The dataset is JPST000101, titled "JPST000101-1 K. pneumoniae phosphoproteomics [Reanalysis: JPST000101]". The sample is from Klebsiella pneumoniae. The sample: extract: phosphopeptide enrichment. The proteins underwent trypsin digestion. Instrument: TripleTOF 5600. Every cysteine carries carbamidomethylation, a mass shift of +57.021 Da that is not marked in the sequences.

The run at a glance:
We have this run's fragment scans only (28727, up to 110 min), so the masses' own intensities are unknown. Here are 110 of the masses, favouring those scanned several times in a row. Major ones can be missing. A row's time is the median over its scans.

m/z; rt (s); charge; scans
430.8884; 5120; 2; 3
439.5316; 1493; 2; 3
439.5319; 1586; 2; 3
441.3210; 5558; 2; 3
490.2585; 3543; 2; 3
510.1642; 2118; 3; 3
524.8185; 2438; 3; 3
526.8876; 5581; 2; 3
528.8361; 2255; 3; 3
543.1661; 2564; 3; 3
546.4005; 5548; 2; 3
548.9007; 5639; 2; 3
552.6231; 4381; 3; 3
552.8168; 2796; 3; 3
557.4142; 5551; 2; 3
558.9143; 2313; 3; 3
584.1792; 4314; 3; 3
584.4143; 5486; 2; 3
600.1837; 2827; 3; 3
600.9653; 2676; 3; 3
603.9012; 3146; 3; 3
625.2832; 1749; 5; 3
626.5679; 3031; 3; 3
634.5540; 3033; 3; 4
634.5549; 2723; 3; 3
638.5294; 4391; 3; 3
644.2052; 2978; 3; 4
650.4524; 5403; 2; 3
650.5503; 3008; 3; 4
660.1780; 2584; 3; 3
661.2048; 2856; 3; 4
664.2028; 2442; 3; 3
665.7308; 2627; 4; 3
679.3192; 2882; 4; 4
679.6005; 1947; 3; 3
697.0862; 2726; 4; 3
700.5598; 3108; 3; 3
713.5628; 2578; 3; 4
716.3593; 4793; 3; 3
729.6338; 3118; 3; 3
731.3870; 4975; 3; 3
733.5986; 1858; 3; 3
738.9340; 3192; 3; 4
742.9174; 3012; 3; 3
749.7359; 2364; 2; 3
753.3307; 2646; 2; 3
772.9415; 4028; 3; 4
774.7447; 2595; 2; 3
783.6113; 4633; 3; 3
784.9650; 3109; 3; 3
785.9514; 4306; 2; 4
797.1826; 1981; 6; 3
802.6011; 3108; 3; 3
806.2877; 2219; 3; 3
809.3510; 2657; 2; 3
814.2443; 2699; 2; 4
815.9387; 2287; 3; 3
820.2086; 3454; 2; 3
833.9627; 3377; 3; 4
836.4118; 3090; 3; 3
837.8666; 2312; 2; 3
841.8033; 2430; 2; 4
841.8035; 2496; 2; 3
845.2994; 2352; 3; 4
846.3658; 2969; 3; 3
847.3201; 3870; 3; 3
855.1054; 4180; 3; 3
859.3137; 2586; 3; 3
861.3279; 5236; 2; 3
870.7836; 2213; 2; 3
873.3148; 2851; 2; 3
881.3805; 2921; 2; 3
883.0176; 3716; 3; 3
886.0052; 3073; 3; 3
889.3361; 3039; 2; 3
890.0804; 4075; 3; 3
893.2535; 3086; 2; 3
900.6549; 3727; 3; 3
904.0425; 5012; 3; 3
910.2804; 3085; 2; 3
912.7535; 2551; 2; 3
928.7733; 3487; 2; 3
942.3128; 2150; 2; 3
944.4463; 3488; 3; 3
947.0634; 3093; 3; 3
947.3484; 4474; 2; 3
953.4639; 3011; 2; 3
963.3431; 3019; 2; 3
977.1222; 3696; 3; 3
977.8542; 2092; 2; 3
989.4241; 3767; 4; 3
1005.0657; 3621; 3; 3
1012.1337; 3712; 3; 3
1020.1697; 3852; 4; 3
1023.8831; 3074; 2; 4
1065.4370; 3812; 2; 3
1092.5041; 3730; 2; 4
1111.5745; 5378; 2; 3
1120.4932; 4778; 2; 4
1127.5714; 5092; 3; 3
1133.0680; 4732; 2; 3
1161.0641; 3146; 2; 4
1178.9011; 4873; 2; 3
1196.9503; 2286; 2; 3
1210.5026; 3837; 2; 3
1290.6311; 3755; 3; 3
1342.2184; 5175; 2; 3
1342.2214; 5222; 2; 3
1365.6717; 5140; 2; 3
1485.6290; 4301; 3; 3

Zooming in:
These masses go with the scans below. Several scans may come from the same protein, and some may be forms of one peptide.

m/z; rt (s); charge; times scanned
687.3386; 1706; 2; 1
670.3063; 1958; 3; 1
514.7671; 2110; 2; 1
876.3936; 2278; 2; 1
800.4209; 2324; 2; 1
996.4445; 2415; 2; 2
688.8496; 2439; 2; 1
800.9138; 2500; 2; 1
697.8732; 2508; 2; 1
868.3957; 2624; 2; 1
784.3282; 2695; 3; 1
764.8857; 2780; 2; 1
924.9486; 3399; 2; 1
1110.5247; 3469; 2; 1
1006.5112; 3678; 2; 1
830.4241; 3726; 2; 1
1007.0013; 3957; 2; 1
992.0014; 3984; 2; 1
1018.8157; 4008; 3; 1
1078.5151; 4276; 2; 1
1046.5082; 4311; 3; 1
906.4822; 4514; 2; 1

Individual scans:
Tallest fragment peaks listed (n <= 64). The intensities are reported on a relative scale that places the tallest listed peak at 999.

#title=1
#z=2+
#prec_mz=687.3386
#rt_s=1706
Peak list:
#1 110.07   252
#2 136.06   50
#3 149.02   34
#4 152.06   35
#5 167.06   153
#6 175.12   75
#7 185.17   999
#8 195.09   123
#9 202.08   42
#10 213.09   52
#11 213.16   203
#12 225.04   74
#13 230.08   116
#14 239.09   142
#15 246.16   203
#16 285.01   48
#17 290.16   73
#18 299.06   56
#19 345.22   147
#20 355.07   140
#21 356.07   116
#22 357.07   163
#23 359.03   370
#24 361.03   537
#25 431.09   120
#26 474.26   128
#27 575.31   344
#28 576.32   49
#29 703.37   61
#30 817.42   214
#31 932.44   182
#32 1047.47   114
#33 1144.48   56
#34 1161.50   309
Peak identities: 175.12 = y1 +R; 246.16 = y2 +A; 345.22 = y3 +V; 474.26 = y4 +E; 575.31 = y5 +T; 703.37 = y6 +Q; 817.42 = y7 +N; 932.44 = y8 +D; 1047.47 = y9 +D; 1161.50 = y10 +N; 213.16 = b2 +LV; 1144.48 = y10-NH3; 185.17 = a2; 202.08 = internal ND-CO; 230.08 = internal ND
Peptide: LVNDDNQTEVAR
Assignment confidence: 99%
From: TerD family protein (IE979_00485, A0A927DP48)

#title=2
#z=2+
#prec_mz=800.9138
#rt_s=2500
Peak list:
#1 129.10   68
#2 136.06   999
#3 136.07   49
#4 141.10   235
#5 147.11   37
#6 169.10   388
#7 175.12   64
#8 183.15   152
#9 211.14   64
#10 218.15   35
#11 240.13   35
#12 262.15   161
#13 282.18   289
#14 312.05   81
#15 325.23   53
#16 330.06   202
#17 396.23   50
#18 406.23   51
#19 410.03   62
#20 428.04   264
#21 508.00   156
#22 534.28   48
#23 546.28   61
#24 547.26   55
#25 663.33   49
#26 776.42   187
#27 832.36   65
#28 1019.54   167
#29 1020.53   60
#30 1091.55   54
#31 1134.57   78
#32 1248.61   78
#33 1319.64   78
Peak identities: 147.11 = y1 +K; 218.15 = y2 +A; 406.23 = y4 +ST; 534.28 = y5 +Q; 663.33 = y6 +E; 776.42 = y7 +L; 1019.54 = y10 +GSV; 1134.57 = y11 +N[+0.9840]; 1248.61 = y12 +N; 1319.64 = y13 +A; 169.10 = b2 +AP; 282.18 = b3 +L; 129.10 = y1-H2O; 141.10 = a2; 396.23 = internal PLAN
Peptide: APLANN[+0.9840]GSVLEQSTAK
Assignment confidence: 95%
From: Bifunctional glucose-1-phosphatase/inositol phosphatase (ETE62_09140, A0A483FSC8)

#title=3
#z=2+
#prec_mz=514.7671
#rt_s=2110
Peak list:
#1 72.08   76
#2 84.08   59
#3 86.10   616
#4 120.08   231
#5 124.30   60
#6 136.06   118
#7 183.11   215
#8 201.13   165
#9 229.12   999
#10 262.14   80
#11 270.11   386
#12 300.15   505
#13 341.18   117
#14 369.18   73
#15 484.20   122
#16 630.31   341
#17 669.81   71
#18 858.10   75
Peak identities: 262.14 = y2 +DK; 630.31 = y6; 229.12 = b2 +LD; 300.15 = b3 +A; 201.13 = a2; 270.11 = internal PGD; 369.18 = internal VPGD; 484.20 = internal PGDVD; 72.08 = V immonium; 84.08 = K-NH3 immonium; 86.10 = L/I immonium
Peptide: LDAVPGDVDK
Assignment confidence: 90%
From: TerD family protein (IE979_00485, A0A927DP48)

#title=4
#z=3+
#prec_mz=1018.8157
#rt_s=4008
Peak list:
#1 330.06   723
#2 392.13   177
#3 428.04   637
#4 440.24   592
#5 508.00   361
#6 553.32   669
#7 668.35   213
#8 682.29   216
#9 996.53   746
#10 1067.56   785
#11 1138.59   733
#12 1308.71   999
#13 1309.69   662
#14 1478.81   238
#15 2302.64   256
Peak identities: 440.24 = y3 +HQR; 553.32 = y4 +I; 668.35 = y5 +D; 996.53 = y8 +TQV; 1067.56 = y9 +A; 1138.59 = y10 +A; 1308.71 = y12 +GL; 1478.81 = y14 +GI
Peptide: IVDDMFDTM[+15.9949]YAEEGIGLAATQVDIHQR
Assignment confidence: 50%
Competing matches: IVDDM[+15.9949]FDTMYAEEGIGLAATQVDIHQR (prob. 40%)
From: Peptide deformylase (def, A6TEU0)

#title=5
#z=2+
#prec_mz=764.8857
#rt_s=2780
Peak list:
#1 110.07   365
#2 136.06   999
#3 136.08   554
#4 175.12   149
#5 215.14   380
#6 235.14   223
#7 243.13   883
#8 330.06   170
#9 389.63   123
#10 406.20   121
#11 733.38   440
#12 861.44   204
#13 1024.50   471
Peak identities: 175.12 = y1 +R; 733.38 = y6; 861.44 = y7 +Q; 1024.50 = y8 +Y; 243.13 = b2 +IE; 406.20 = b3 +Y; 215.14 = a2; 136.08 = Y immonium
Peptide: IEYVYQSTEQLR
Assignment confidence: 99%
From: Bifunctional glucose-1-phosphatase/inositol phosphatase (ETE62_09140, A0A483FSC8)

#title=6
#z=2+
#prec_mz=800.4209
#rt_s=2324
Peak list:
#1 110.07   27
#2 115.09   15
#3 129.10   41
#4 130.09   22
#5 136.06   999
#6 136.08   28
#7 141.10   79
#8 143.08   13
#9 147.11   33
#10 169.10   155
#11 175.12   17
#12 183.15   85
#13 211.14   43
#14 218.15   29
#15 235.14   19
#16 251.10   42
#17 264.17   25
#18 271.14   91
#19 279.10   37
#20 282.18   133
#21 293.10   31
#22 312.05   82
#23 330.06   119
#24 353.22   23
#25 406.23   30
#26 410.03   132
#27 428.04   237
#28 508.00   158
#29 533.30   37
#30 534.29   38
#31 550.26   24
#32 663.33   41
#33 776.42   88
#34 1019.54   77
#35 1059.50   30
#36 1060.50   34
Against scan 2, this peptide measures about 0.99 Da lighter. Shared peaks include scan 2's b3, y1, y2, y4, y5, y6, y7 and y10.
Peak identities: 147.11 = y1 +K; 218.15 = y2 +A; 406.23 = y4 +ST; 534.29 = y5 +Q; 663.33 = y6 +E; 776.42 = y7 +L; 1019.54 = y10 +GSV; 169.10 = b2 +AP; 282.18 = b3 +L; 353.22 = b4 +A; 129.10 = y1-H2O; 130.09 = y1-NH3; 264.17 = b3-H2O; 141.10 = a2
Peptide: APLANNGSVLEQSTAK
Assignment confidence: 99%
From: Bifunctional glucose-1-phosphatase/inositol phosphatase (ETE62_09140, A0A483FSC8)

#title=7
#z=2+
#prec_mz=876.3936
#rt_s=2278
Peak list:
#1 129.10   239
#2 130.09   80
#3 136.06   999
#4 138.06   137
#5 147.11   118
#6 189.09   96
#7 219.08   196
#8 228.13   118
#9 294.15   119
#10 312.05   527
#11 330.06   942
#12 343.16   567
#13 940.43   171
Peak identities: 147.11 = y1 +K; 294.15 = y2 +M[+15.9949]; 228.13 = b2 +LN; 343.16 = b3 +D; 129.10 = y1-H2O; 130.09 = y1-NH3
Peptide: LNDIEYHESIDEM[+15.9949]K
Assignment confidence: 90%
From: Bacterioferritin (EAO28_17565, A0A3P2EHF3)

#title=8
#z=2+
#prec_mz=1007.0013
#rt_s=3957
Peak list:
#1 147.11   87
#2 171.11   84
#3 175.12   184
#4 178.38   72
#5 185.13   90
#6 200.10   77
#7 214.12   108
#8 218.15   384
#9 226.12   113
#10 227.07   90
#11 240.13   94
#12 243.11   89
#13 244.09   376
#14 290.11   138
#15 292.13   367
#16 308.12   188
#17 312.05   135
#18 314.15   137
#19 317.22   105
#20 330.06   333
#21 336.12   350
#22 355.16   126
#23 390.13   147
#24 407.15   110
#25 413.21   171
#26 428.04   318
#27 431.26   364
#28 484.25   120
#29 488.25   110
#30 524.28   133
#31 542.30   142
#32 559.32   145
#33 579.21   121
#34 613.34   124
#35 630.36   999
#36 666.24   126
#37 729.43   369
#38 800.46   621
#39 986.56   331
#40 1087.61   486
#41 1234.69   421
Peak identities: 147.11 = y1 +K; 218.15 = y2 +A; 317.22 = y3 +V; 431.26 = y4 +N; 559.32 = y5 +Q; 630.36 = y6 +A; 729.43 = y7 +V; 800.46 = y8 +A; 986.56 = y10 +SV; 1087.61 = y11 +T; 1234.69 = y12 +F; 336.12 = b3 +N[+0.9840]GY; 579.21 = b5 +QD; 666.24 = b6 +S; 542.30 = y5-NH3; 613.34 = y6-NH3; 308.12 = a3; 171.11 = internal VA; 200.10 = internal AQ; 214.12 = internal NV; 243.11 = internal QN; 244.09 = internal QD; 292.13 = internal YQ; 314.15 = internal AQN; 407.15 = internal YQD
Peptide: N[+0.9840]GYQDSLFTSVAVAQNVAK
Assignment confidence: 98%
From: Bifunctional glucose-1-phosphatase/inositol phosphatase (ETE62_09140, A0A483FSC8)

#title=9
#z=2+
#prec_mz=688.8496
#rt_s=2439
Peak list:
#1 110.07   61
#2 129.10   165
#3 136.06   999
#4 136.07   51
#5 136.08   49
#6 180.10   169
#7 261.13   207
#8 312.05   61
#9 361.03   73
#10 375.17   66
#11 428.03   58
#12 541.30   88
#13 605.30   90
Peak identities: 605.30 = y5; 261.13 = b2 +IM[+15.9949]; 375.17 = b3 +N; 129.10 = y1-H2O; 541.30 = y5-CH4SO
Peptide: IM[+15.9949]NVLGQPVDM[+15.9949]K
Assignment confidence: 90%
From: ATP synthase subunit beta (atpD, A6TG36)

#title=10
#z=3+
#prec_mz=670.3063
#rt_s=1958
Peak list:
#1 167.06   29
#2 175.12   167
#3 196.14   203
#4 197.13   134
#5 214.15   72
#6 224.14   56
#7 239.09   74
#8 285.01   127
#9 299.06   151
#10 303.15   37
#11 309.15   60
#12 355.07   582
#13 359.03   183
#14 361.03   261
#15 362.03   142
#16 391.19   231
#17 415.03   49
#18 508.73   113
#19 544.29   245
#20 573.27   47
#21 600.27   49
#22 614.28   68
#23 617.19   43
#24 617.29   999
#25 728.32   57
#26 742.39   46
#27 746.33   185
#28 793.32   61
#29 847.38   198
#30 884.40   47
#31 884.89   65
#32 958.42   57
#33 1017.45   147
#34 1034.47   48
Peak identities: 175.12 = y1 +R; 391.19 = y3 +SE; 617.29 = y5 +PE; 309.15 = y5++; 746.33 = y6 +E; 847.38 = y7 +T; 1034.47 = b8; 600.27 = y5-NH3; 728.32 = y6-H2O; 958.42 = y8-NH3; 224.14 = b2-H2O; 544.29 = b4-NH3; 742.39 = b6-NH3; 1017.45 = b8-NH3; 508.73 = b8-H2O++; 214.15 = a2
Peptide: QLYRPTCDQTEPESER
Assignment confidence: 90%
From: Cytoplasmic protein (KPZU09_55000, A0A919HW30)

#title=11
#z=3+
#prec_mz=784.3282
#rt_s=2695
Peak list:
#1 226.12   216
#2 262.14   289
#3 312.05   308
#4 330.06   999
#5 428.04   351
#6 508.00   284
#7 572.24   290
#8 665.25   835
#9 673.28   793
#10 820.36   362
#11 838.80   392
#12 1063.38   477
Peak identities: 262.14 = y2 +DK; 673.28 = b6; 820.36 = b7 +F; 1063.38 = b8 +Y[+79.9663]; 665.25 = b10++ +HE; 838.80 = b13++ +MTD
Peptide: TREGNDFY[+79.9663]HEMTDSNVIDK
Assignment confidence: 90%
From: ATP synthase subunit beta (atpD, A6TG36)

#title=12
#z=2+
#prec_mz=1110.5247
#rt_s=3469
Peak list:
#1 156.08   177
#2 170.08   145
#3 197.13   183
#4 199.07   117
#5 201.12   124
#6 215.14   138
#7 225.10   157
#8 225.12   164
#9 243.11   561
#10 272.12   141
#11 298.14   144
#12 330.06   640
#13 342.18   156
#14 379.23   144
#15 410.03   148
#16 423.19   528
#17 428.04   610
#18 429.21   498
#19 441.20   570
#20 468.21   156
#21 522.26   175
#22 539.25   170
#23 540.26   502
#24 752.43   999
Peak identities: 156.08 = y1 +H; 243.11 = y2 +S; 342.18 = y3 +V; 429.21 = y4 +S; 752.43 = y7 +PLL; 225.10 = y2-H2O; 225.12 = b2-H2O; 441.20 = b4-H2O; 540.26 = b5-H2O; 215.14 = a2; 201.12 = internal TV
Peptide: EIDTVASST[+79.9663]VEAGQPLLSVSH
Assignment confidence: 40%
Competing matches: EIDTVASS[+79.9663]TVEAGQPLLSVSH (prob. 25%); EIDTVAS[+79.9663]STVEAGQPLLSVSH (prob. 20%); something else (prob. 15%)
From: PTS system glucose-specific EIIA component (KPZU09_69670, A0A919HYX6)

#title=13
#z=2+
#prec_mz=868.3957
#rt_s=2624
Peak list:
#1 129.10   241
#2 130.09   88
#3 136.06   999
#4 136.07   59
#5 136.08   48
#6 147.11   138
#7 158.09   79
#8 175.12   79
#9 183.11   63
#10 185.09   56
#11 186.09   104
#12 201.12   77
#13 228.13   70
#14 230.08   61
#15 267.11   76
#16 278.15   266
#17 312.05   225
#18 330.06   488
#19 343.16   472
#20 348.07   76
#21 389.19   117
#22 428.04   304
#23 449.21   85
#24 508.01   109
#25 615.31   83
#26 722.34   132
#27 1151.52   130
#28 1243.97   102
Against scan 7, the neutral mass is about 16.00 Da lighter. The peaks in common include scan 7's b2, b3 and y1. Moved by the same mass: that scan's y2 to 278.15.
Peak identities: 147.11 = y1 +K; 278.15 = y2 +M; 722.34 = y6; 228.13 = b2 +LN; 343.16 = b3 +D; 129.10 = y1-H2O; 130.09 = y1-NH3; 389.19 = y3-H2O; 136.08 = Y immonium
Peptide: LNDIEYHESIDEMK
Assignment confidence: 90%
From: Bacterioferritin (EAO28_17565, A0A3P2EHF3)

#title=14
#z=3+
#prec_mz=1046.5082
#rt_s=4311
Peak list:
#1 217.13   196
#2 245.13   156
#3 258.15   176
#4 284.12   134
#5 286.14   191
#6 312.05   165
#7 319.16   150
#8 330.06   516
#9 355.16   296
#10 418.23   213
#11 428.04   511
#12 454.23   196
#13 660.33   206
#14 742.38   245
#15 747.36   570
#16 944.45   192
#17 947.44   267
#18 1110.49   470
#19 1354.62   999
Peak identities: 319.16 = y3 +GDK; 418.23 = y4 +V; 660.33 = y7 +GGQ; 747.36 = y8 +S; 947.44 = y10 +AE; 1110.49 = y11 +Y; 1354.62 = y13 +PF; 286.14 = b3 +AVD; 944.45 = b10; 355.16 = b4-H2O; 454.23 = b5-H2O; 258.15 = a3; 217.13 = internal PF-CO; 245.13 = internal PF
Peptide: AVDSVSAGQEAVVILDQTPFYAESGGQVGDK
Assignment confidence: 90%
From: Alanine--tRNA ligase (alaS, A6TCV9)

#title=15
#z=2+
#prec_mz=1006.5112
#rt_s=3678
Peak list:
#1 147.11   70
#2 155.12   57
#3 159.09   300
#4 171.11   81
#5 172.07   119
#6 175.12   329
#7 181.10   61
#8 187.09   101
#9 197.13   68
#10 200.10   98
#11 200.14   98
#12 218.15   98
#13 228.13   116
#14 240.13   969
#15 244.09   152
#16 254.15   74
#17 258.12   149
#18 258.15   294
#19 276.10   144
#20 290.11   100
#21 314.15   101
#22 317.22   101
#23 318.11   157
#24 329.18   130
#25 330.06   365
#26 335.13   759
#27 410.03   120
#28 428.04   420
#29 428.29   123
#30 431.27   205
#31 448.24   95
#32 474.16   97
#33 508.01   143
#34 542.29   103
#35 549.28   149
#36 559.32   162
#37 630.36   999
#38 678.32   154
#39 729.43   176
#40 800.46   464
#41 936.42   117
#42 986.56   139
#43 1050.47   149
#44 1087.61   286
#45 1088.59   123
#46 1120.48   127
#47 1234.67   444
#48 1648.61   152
Against scan 8, the neutral mass is about 0.98 Da lighter. The peaks in common include scan 8's y4, y5, y6, y7, y8, y10, y11 and y12. Moved by the same mass: that scan's b3 to 335.13.
Peak identities: 147.11 = y1 +K; 218.15 = y2 +A; 317.22 = y3 +V; 431.27 = y4 +N; 559.32 = y5 +Q; 630.36 = y6 +A; 729.43 = y7 +V; 800.46 = y8 +A; 986.56 = y10 +SV; 1087.61 = y11 +T; 1234.67 = y12 +F; 172.07 = b2 +NG; 335.13 = b3 +Y; 200.14 = y2-H2O; 542.29 = y5-NH3; 318.11 = b3-NH3; 171.11 = internal VA; 200.10 = internal AQ; 240.13 = internal SVA-H2O; 244.09 = internal QD; 258.15 = internal SVA; 314.15 = internal AQN
Peptide: NGYQDSLFTSVAVAQNVAK
Assignment confidence: 99%
From: Bifunctional glucose-1-phosphatase/inositol phosphatase (ETE62_09140, A0A483FSC8)

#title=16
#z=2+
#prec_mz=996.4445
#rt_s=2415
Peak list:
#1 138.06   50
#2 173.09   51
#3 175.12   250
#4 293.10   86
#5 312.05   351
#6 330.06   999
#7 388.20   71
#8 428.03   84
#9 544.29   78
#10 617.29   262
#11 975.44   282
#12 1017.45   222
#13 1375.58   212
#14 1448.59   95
Against scan 10, the neutral mass is about 17.02 Da lighter. Recurring here: that scan's y1 and y5. Shifted by that mass: scan 10's b8 to 1017.45.
Peak identities: 175.12 = y1 +R; 617.29 = y5; 975.44 = y8 +QTE; 1448.59 = y12; 544.29 = b4; 1017.45 = b8
Peptide: [-17.0265]-QLYRPTCDQTEPESER
Assignment confidence: 90%
From: Cytoplasmic protein (KPZU09_55000, A0A919HW30)

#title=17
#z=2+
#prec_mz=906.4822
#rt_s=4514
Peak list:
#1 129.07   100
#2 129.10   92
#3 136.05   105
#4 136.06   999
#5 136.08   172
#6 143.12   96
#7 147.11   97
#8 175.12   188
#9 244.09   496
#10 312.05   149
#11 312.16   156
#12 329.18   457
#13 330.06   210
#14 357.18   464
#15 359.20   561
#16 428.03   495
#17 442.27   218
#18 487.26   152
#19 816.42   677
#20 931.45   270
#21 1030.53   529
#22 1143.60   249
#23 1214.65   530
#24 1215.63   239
Peak identities: 175.12 = y1 +R; 359.20 = y3 +PS; 487.26 = y4 +Q; 816.42 = y7 +SEL; 931.45 = y8 +D; 1030.53 = y9 +V; 1143.60 = y10 +L; 1214.65 = y11 +A; 129.07 = b2 +GA; 244.09 = b3 +D; 357.18 = b4 +L; 329.18 = a4
Peptide: GADLLQALVDSELQPSR
Assignment confidence: 99%
From: Tyrosine--tRNA ligase (tyrS, A6T9Y5)

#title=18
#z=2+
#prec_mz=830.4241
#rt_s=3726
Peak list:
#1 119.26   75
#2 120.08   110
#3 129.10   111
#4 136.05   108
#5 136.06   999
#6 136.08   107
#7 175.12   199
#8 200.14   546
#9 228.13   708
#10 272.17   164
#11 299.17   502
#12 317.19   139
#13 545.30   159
Peak identities: 175.12 = y1 +R; 317.19 = y3 +AA; 545.30 = y5 +ID; 228.13 = b2 +NL; 299.17 = b3 +A; 200.14 = a2
Peptide: NLAIETNIMDIDAAR
Assignment confidence: 90%
From: Alanine--tRNA ligase (alaS, A6TCV9)

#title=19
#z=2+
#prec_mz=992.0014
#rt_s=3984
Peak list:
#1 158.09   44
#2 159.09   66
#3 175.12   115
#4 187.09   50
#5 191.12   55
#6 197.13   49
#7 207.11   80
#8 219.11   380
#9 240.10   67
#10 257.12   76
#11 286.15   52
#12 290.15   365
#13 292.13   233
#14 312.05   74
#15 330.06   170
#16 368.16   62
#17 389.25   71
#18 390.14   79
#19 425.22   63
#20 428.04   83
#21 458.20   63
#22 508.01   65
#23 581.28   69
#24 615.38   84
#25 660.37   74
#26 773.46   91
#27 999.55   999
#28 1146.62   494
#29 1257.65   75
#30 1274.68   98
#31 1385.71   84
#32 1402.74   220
Peak identities: 175.12 = y1 +R; 389.25 = y3 +LT; 660.37 = y6 +AAE; 773.46 = y7 +L; 999.55 = y9 +PE; 1146.62 = y10 +F; 1274.68 = y11 +Q; 1402.74 = y12 +Q; 219.11 = b2 +FA; 290.15 = b3 +A; 581.28 = b5 +YQ; 158.09 = y1-NH3; 1257.65 = y11-NH3; 1385.71 = y12-NH3; 191.12 = a2; 257.12 = internal QQ; 292.13 = internal YQ
Peptide: FAAYQQQFPELAAELTR
Assignment confidence: 99%
From: Transketolase (tktB_1, A0AB74QIT7)

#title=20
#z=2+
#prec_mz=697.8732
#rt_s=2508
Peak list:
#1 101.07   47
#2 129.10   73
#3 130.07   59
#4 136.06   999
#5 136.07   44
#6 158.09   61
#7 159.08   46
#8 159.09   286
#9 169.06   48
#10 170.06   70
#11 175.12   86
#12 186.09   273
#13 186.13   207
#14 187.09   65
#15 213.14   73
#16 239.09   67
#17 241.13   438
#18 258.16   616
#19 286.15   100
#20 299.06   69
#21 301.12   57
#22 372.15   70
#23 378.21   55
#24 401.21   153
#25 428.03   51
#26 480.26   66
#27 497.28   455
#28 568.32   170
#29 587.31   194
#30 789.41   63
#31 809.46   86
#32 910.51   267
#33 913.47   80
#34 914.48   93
Peak identities: 175.12 = y1 +R; 497.28 = y4 +PPQ; 568.32 = y5 +A; 809.46 = y7 +LQ; 910.51 = y8 +T; 186.09 = b2 +NA; 301.12 = b3 +D; 372.15 = b4 +A; 286.15 = y2-NH3; 480.26 = y4-NH3; 169.06 = b2-NH3; 158.09 = a2; 101.07 = Q immonium
Peptide: NADALTLQAPPQR
Assignment confidence: 99%
From: Bifunctional glucose-1-phosphatase/inositol phosphatase (ETE62_09140, A0A483FSC8)

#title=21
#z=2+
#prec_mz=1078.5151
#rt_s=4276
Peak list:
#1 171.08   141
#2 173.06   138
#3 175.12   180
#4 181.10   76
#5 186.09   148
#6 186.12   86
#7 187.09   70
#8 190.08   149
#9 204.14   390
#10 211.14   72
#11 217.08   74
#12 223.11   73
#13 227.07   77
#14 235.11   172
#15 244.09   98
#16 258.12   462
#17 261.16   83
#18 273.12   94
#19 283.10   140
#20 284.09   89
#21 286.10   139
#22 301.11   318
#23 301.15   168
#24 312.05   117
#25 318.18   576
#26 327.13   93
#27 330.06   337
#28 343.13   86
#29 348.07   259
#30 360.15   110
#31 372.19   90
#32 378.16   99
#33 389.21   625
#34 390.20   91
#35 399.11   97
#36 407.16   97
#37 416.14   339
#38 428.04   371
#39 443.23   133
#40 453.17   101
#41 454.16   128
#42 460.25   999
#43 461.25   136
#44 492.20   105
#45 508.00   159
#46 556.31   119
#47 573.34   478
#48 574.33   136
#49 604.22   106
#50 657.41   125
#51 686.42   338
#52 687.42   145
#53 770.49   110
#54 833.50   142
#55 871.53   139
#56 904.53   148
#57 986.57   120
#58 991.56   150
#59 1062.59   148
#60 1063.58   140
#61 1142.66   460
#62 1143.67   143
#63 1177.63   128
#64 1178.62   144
Peak identities: 204.14 = y2 +GK; 318.18 = y3 +N; 389.21 = y4 +A; 460.25 = y5 +A; 573.34 = y6 +L; 686.42 = y7 +L; 833.50 = y8 +F; 904.53 = y9 +A; 991.56 = y10 +S; 1062.59 = y11 +A; 1177.63 = y12 +D; 604.22 = b6; 186.12 = y2-H2O; 301.15 = y3-NH3; 372.19 = y4-NH3; 443.23 = y5-NH3; 556.31 = y6-NH3; 171.08 = b2-H2O; 286.10 = b3-H2O; 343.13 = b4-H2O; 173.06 = internal DG; 186.09 = internal GQ; 217.08 = internal TD; 244.09 = internal QD; 301.11 = internal DGQ; 416.14 = internal DGQD
Peptide: STDGQDFDLDASAFLLAANGK
Assignment confidence: 99%
From: TerD family protein (IE979_00485, A0A927DP48)

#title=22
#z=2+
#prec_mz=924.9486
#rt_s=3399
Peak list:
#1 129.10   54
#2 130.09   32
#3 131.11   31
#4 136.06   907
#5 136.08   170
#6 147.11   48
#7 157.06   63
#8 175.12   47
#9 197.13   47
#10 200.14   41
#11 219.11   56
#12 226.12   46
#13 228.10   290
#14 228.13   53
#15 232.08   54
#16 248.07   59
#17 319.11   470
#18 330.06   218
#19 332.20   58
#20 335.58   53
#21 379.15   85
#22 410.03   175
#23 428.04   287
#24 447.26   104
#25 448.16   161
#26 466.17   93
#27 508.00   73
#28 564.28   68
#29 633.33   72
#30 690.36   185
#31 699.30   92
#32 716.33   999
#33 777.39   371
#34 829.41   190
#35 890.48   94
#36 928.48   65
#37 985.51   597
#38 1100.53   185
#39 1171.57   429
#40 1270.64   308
Peak identities: 175.12 = y1 +R; 716.33 = y6; 829.41 = y7 +I; 928.48 = y8 +V; 985.51 = y9 +G; 1100.53 = y10 +D; 1171.57 = y11 +A; 1270.64 = y12 +V; 248.07 = b2 +SC; 319.11 = b3 +A; 466.17 = b4 +F; 699.30 = y6-NH3; 448.16 = b4-H2O; 219.11 = internal AF; 232.08 = internal CA; 332.20 = internal AFL; 379.15 = internal CAF
Peptide: SCAFLVADGVIPSNENR
Assignment confidence: 99%
From: Alanine--tRNA ligase (alaS, A6TCV9)

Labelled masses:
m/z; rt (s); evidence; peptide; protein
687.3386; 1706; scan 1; LVNDDNQTEVAR; TerD family protein (A0A927DP48)
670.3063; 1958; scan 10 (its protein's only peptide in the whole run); QLYRPTCDQTEPESER; Cytoplasmic protein (A0A919HW30) (rests on one peptide)
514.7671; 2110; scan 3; LDAVPGDVDK; TerD family protein (A0A927DP48)
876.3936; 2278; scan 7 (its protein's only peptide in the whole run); LNDIEYHESIDEM[+15.9949]K; Bacterioferritin (A0A3P2EHF3) (rests on one peptide)
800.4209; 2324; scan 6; APLANNGSVLEQSTAK; Bifunctional glucose-1-phosphatase/inositol phosphatase (A0A483FSC8)
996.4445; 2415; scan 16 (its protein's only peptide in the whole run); [-17.0265]-QLYRPTCDQTEPESER; Cytoplasmic protein (A0A919HW30) (rests on one peptide)
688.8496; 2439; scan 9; IM[+15.9949]NVLGQPVDM[+15.9949]K; atpD
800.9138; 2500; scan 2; APLANN[+0.9840]GSVLEQSTAK; Bifunctional glucose-1-phosphatase/inositol phosphatase (A0A483FSC8)
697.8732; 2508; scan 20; NADALTLQAPPQR; Bifunctional glucose-1-phosphatase/inositol phosphatase (A0A483FSC8)
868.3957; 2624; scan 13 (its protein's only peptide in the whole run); LNDIEYHESIDEMK; Bacterioferritin (A0A3P2EHF3) (rests on one peptide)
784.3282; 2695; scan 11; TREGNDFY[+79.9663]HEMTDSNVIDK; atpD
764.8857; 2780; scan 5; IEYVYQSTEQLR; Bifunctional glucose-1-phosphatase/inositol phosphatase (A0A483FSC8)
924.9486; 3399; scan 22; SCAFLVADGVIPSNENR; alaS
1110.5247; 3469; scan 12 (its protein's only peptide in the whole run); EIDTVASST[+79.9663]VEAGQPLLSVSH (site uncertain); PTS system glucose-specific EIIA component (A0A919HYX6) (rests on one peptide)
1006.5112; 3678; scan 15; NGYQDSLFTSVAVAQNVAK; Bifunctional glucose-1-phosphatase/inositol phosphatase (A0A483FSC8)
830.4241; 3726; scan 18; NLAIETNIMDIDAAR; alaS
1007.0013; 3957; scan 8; N[+0.9840]GYQDSLFTSVAVAQNVAK; Bifunctional glucose-1-phosphatase/inositol phosphatase (A0A483FSC8)
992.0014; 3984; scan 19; FAAYQQQFPELAAELTR; Transketolase (A0AB74QIT7)
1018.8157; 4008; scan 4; IVDDMFDTM[+15.9949]YAEEGIGLAATQVDIHQR (site uncertain); def
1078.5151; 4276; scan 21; STDGQDFDLDASAFLLAANGK; TerD family protein (A0A927DP48)
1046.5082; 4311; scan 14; AVDSVSAGQEAVVILDQTPFYAESGGQVGDK; alaS
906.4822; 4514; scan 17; GADLLQALVDSELQPSR; tyrS

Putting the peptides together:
- Scans 1, 3 and 21: 3 peptides of TerD family protein (IE979_00485, A0A927DP48). These scans cover residues 33-53, 95-104 and 131-142 of its 192 residues.
- Scans 2, 5, 6, 8, 15 and 20: 4 peptides of Bifunctional glucose-1-phosphatase/inositol phosphatase (ETE62_09140, A0A483FSC8). These scans cover residues 46-61, 269-287 and 361-385 of its 415 residues.
- Scans 9 and 11: 2 peptides of ATP synthase subunit beta (atpD, A6TG36). These scans cover residues 88-99 and 184-202 of its 460 residues.
- Scans 14, 18 and 22: 3 peptides of Alanine--tRNA ligase (alaS, A6TCV9). These scans cover residues 290-306, 479-509 and 623-637 of its 875 residues.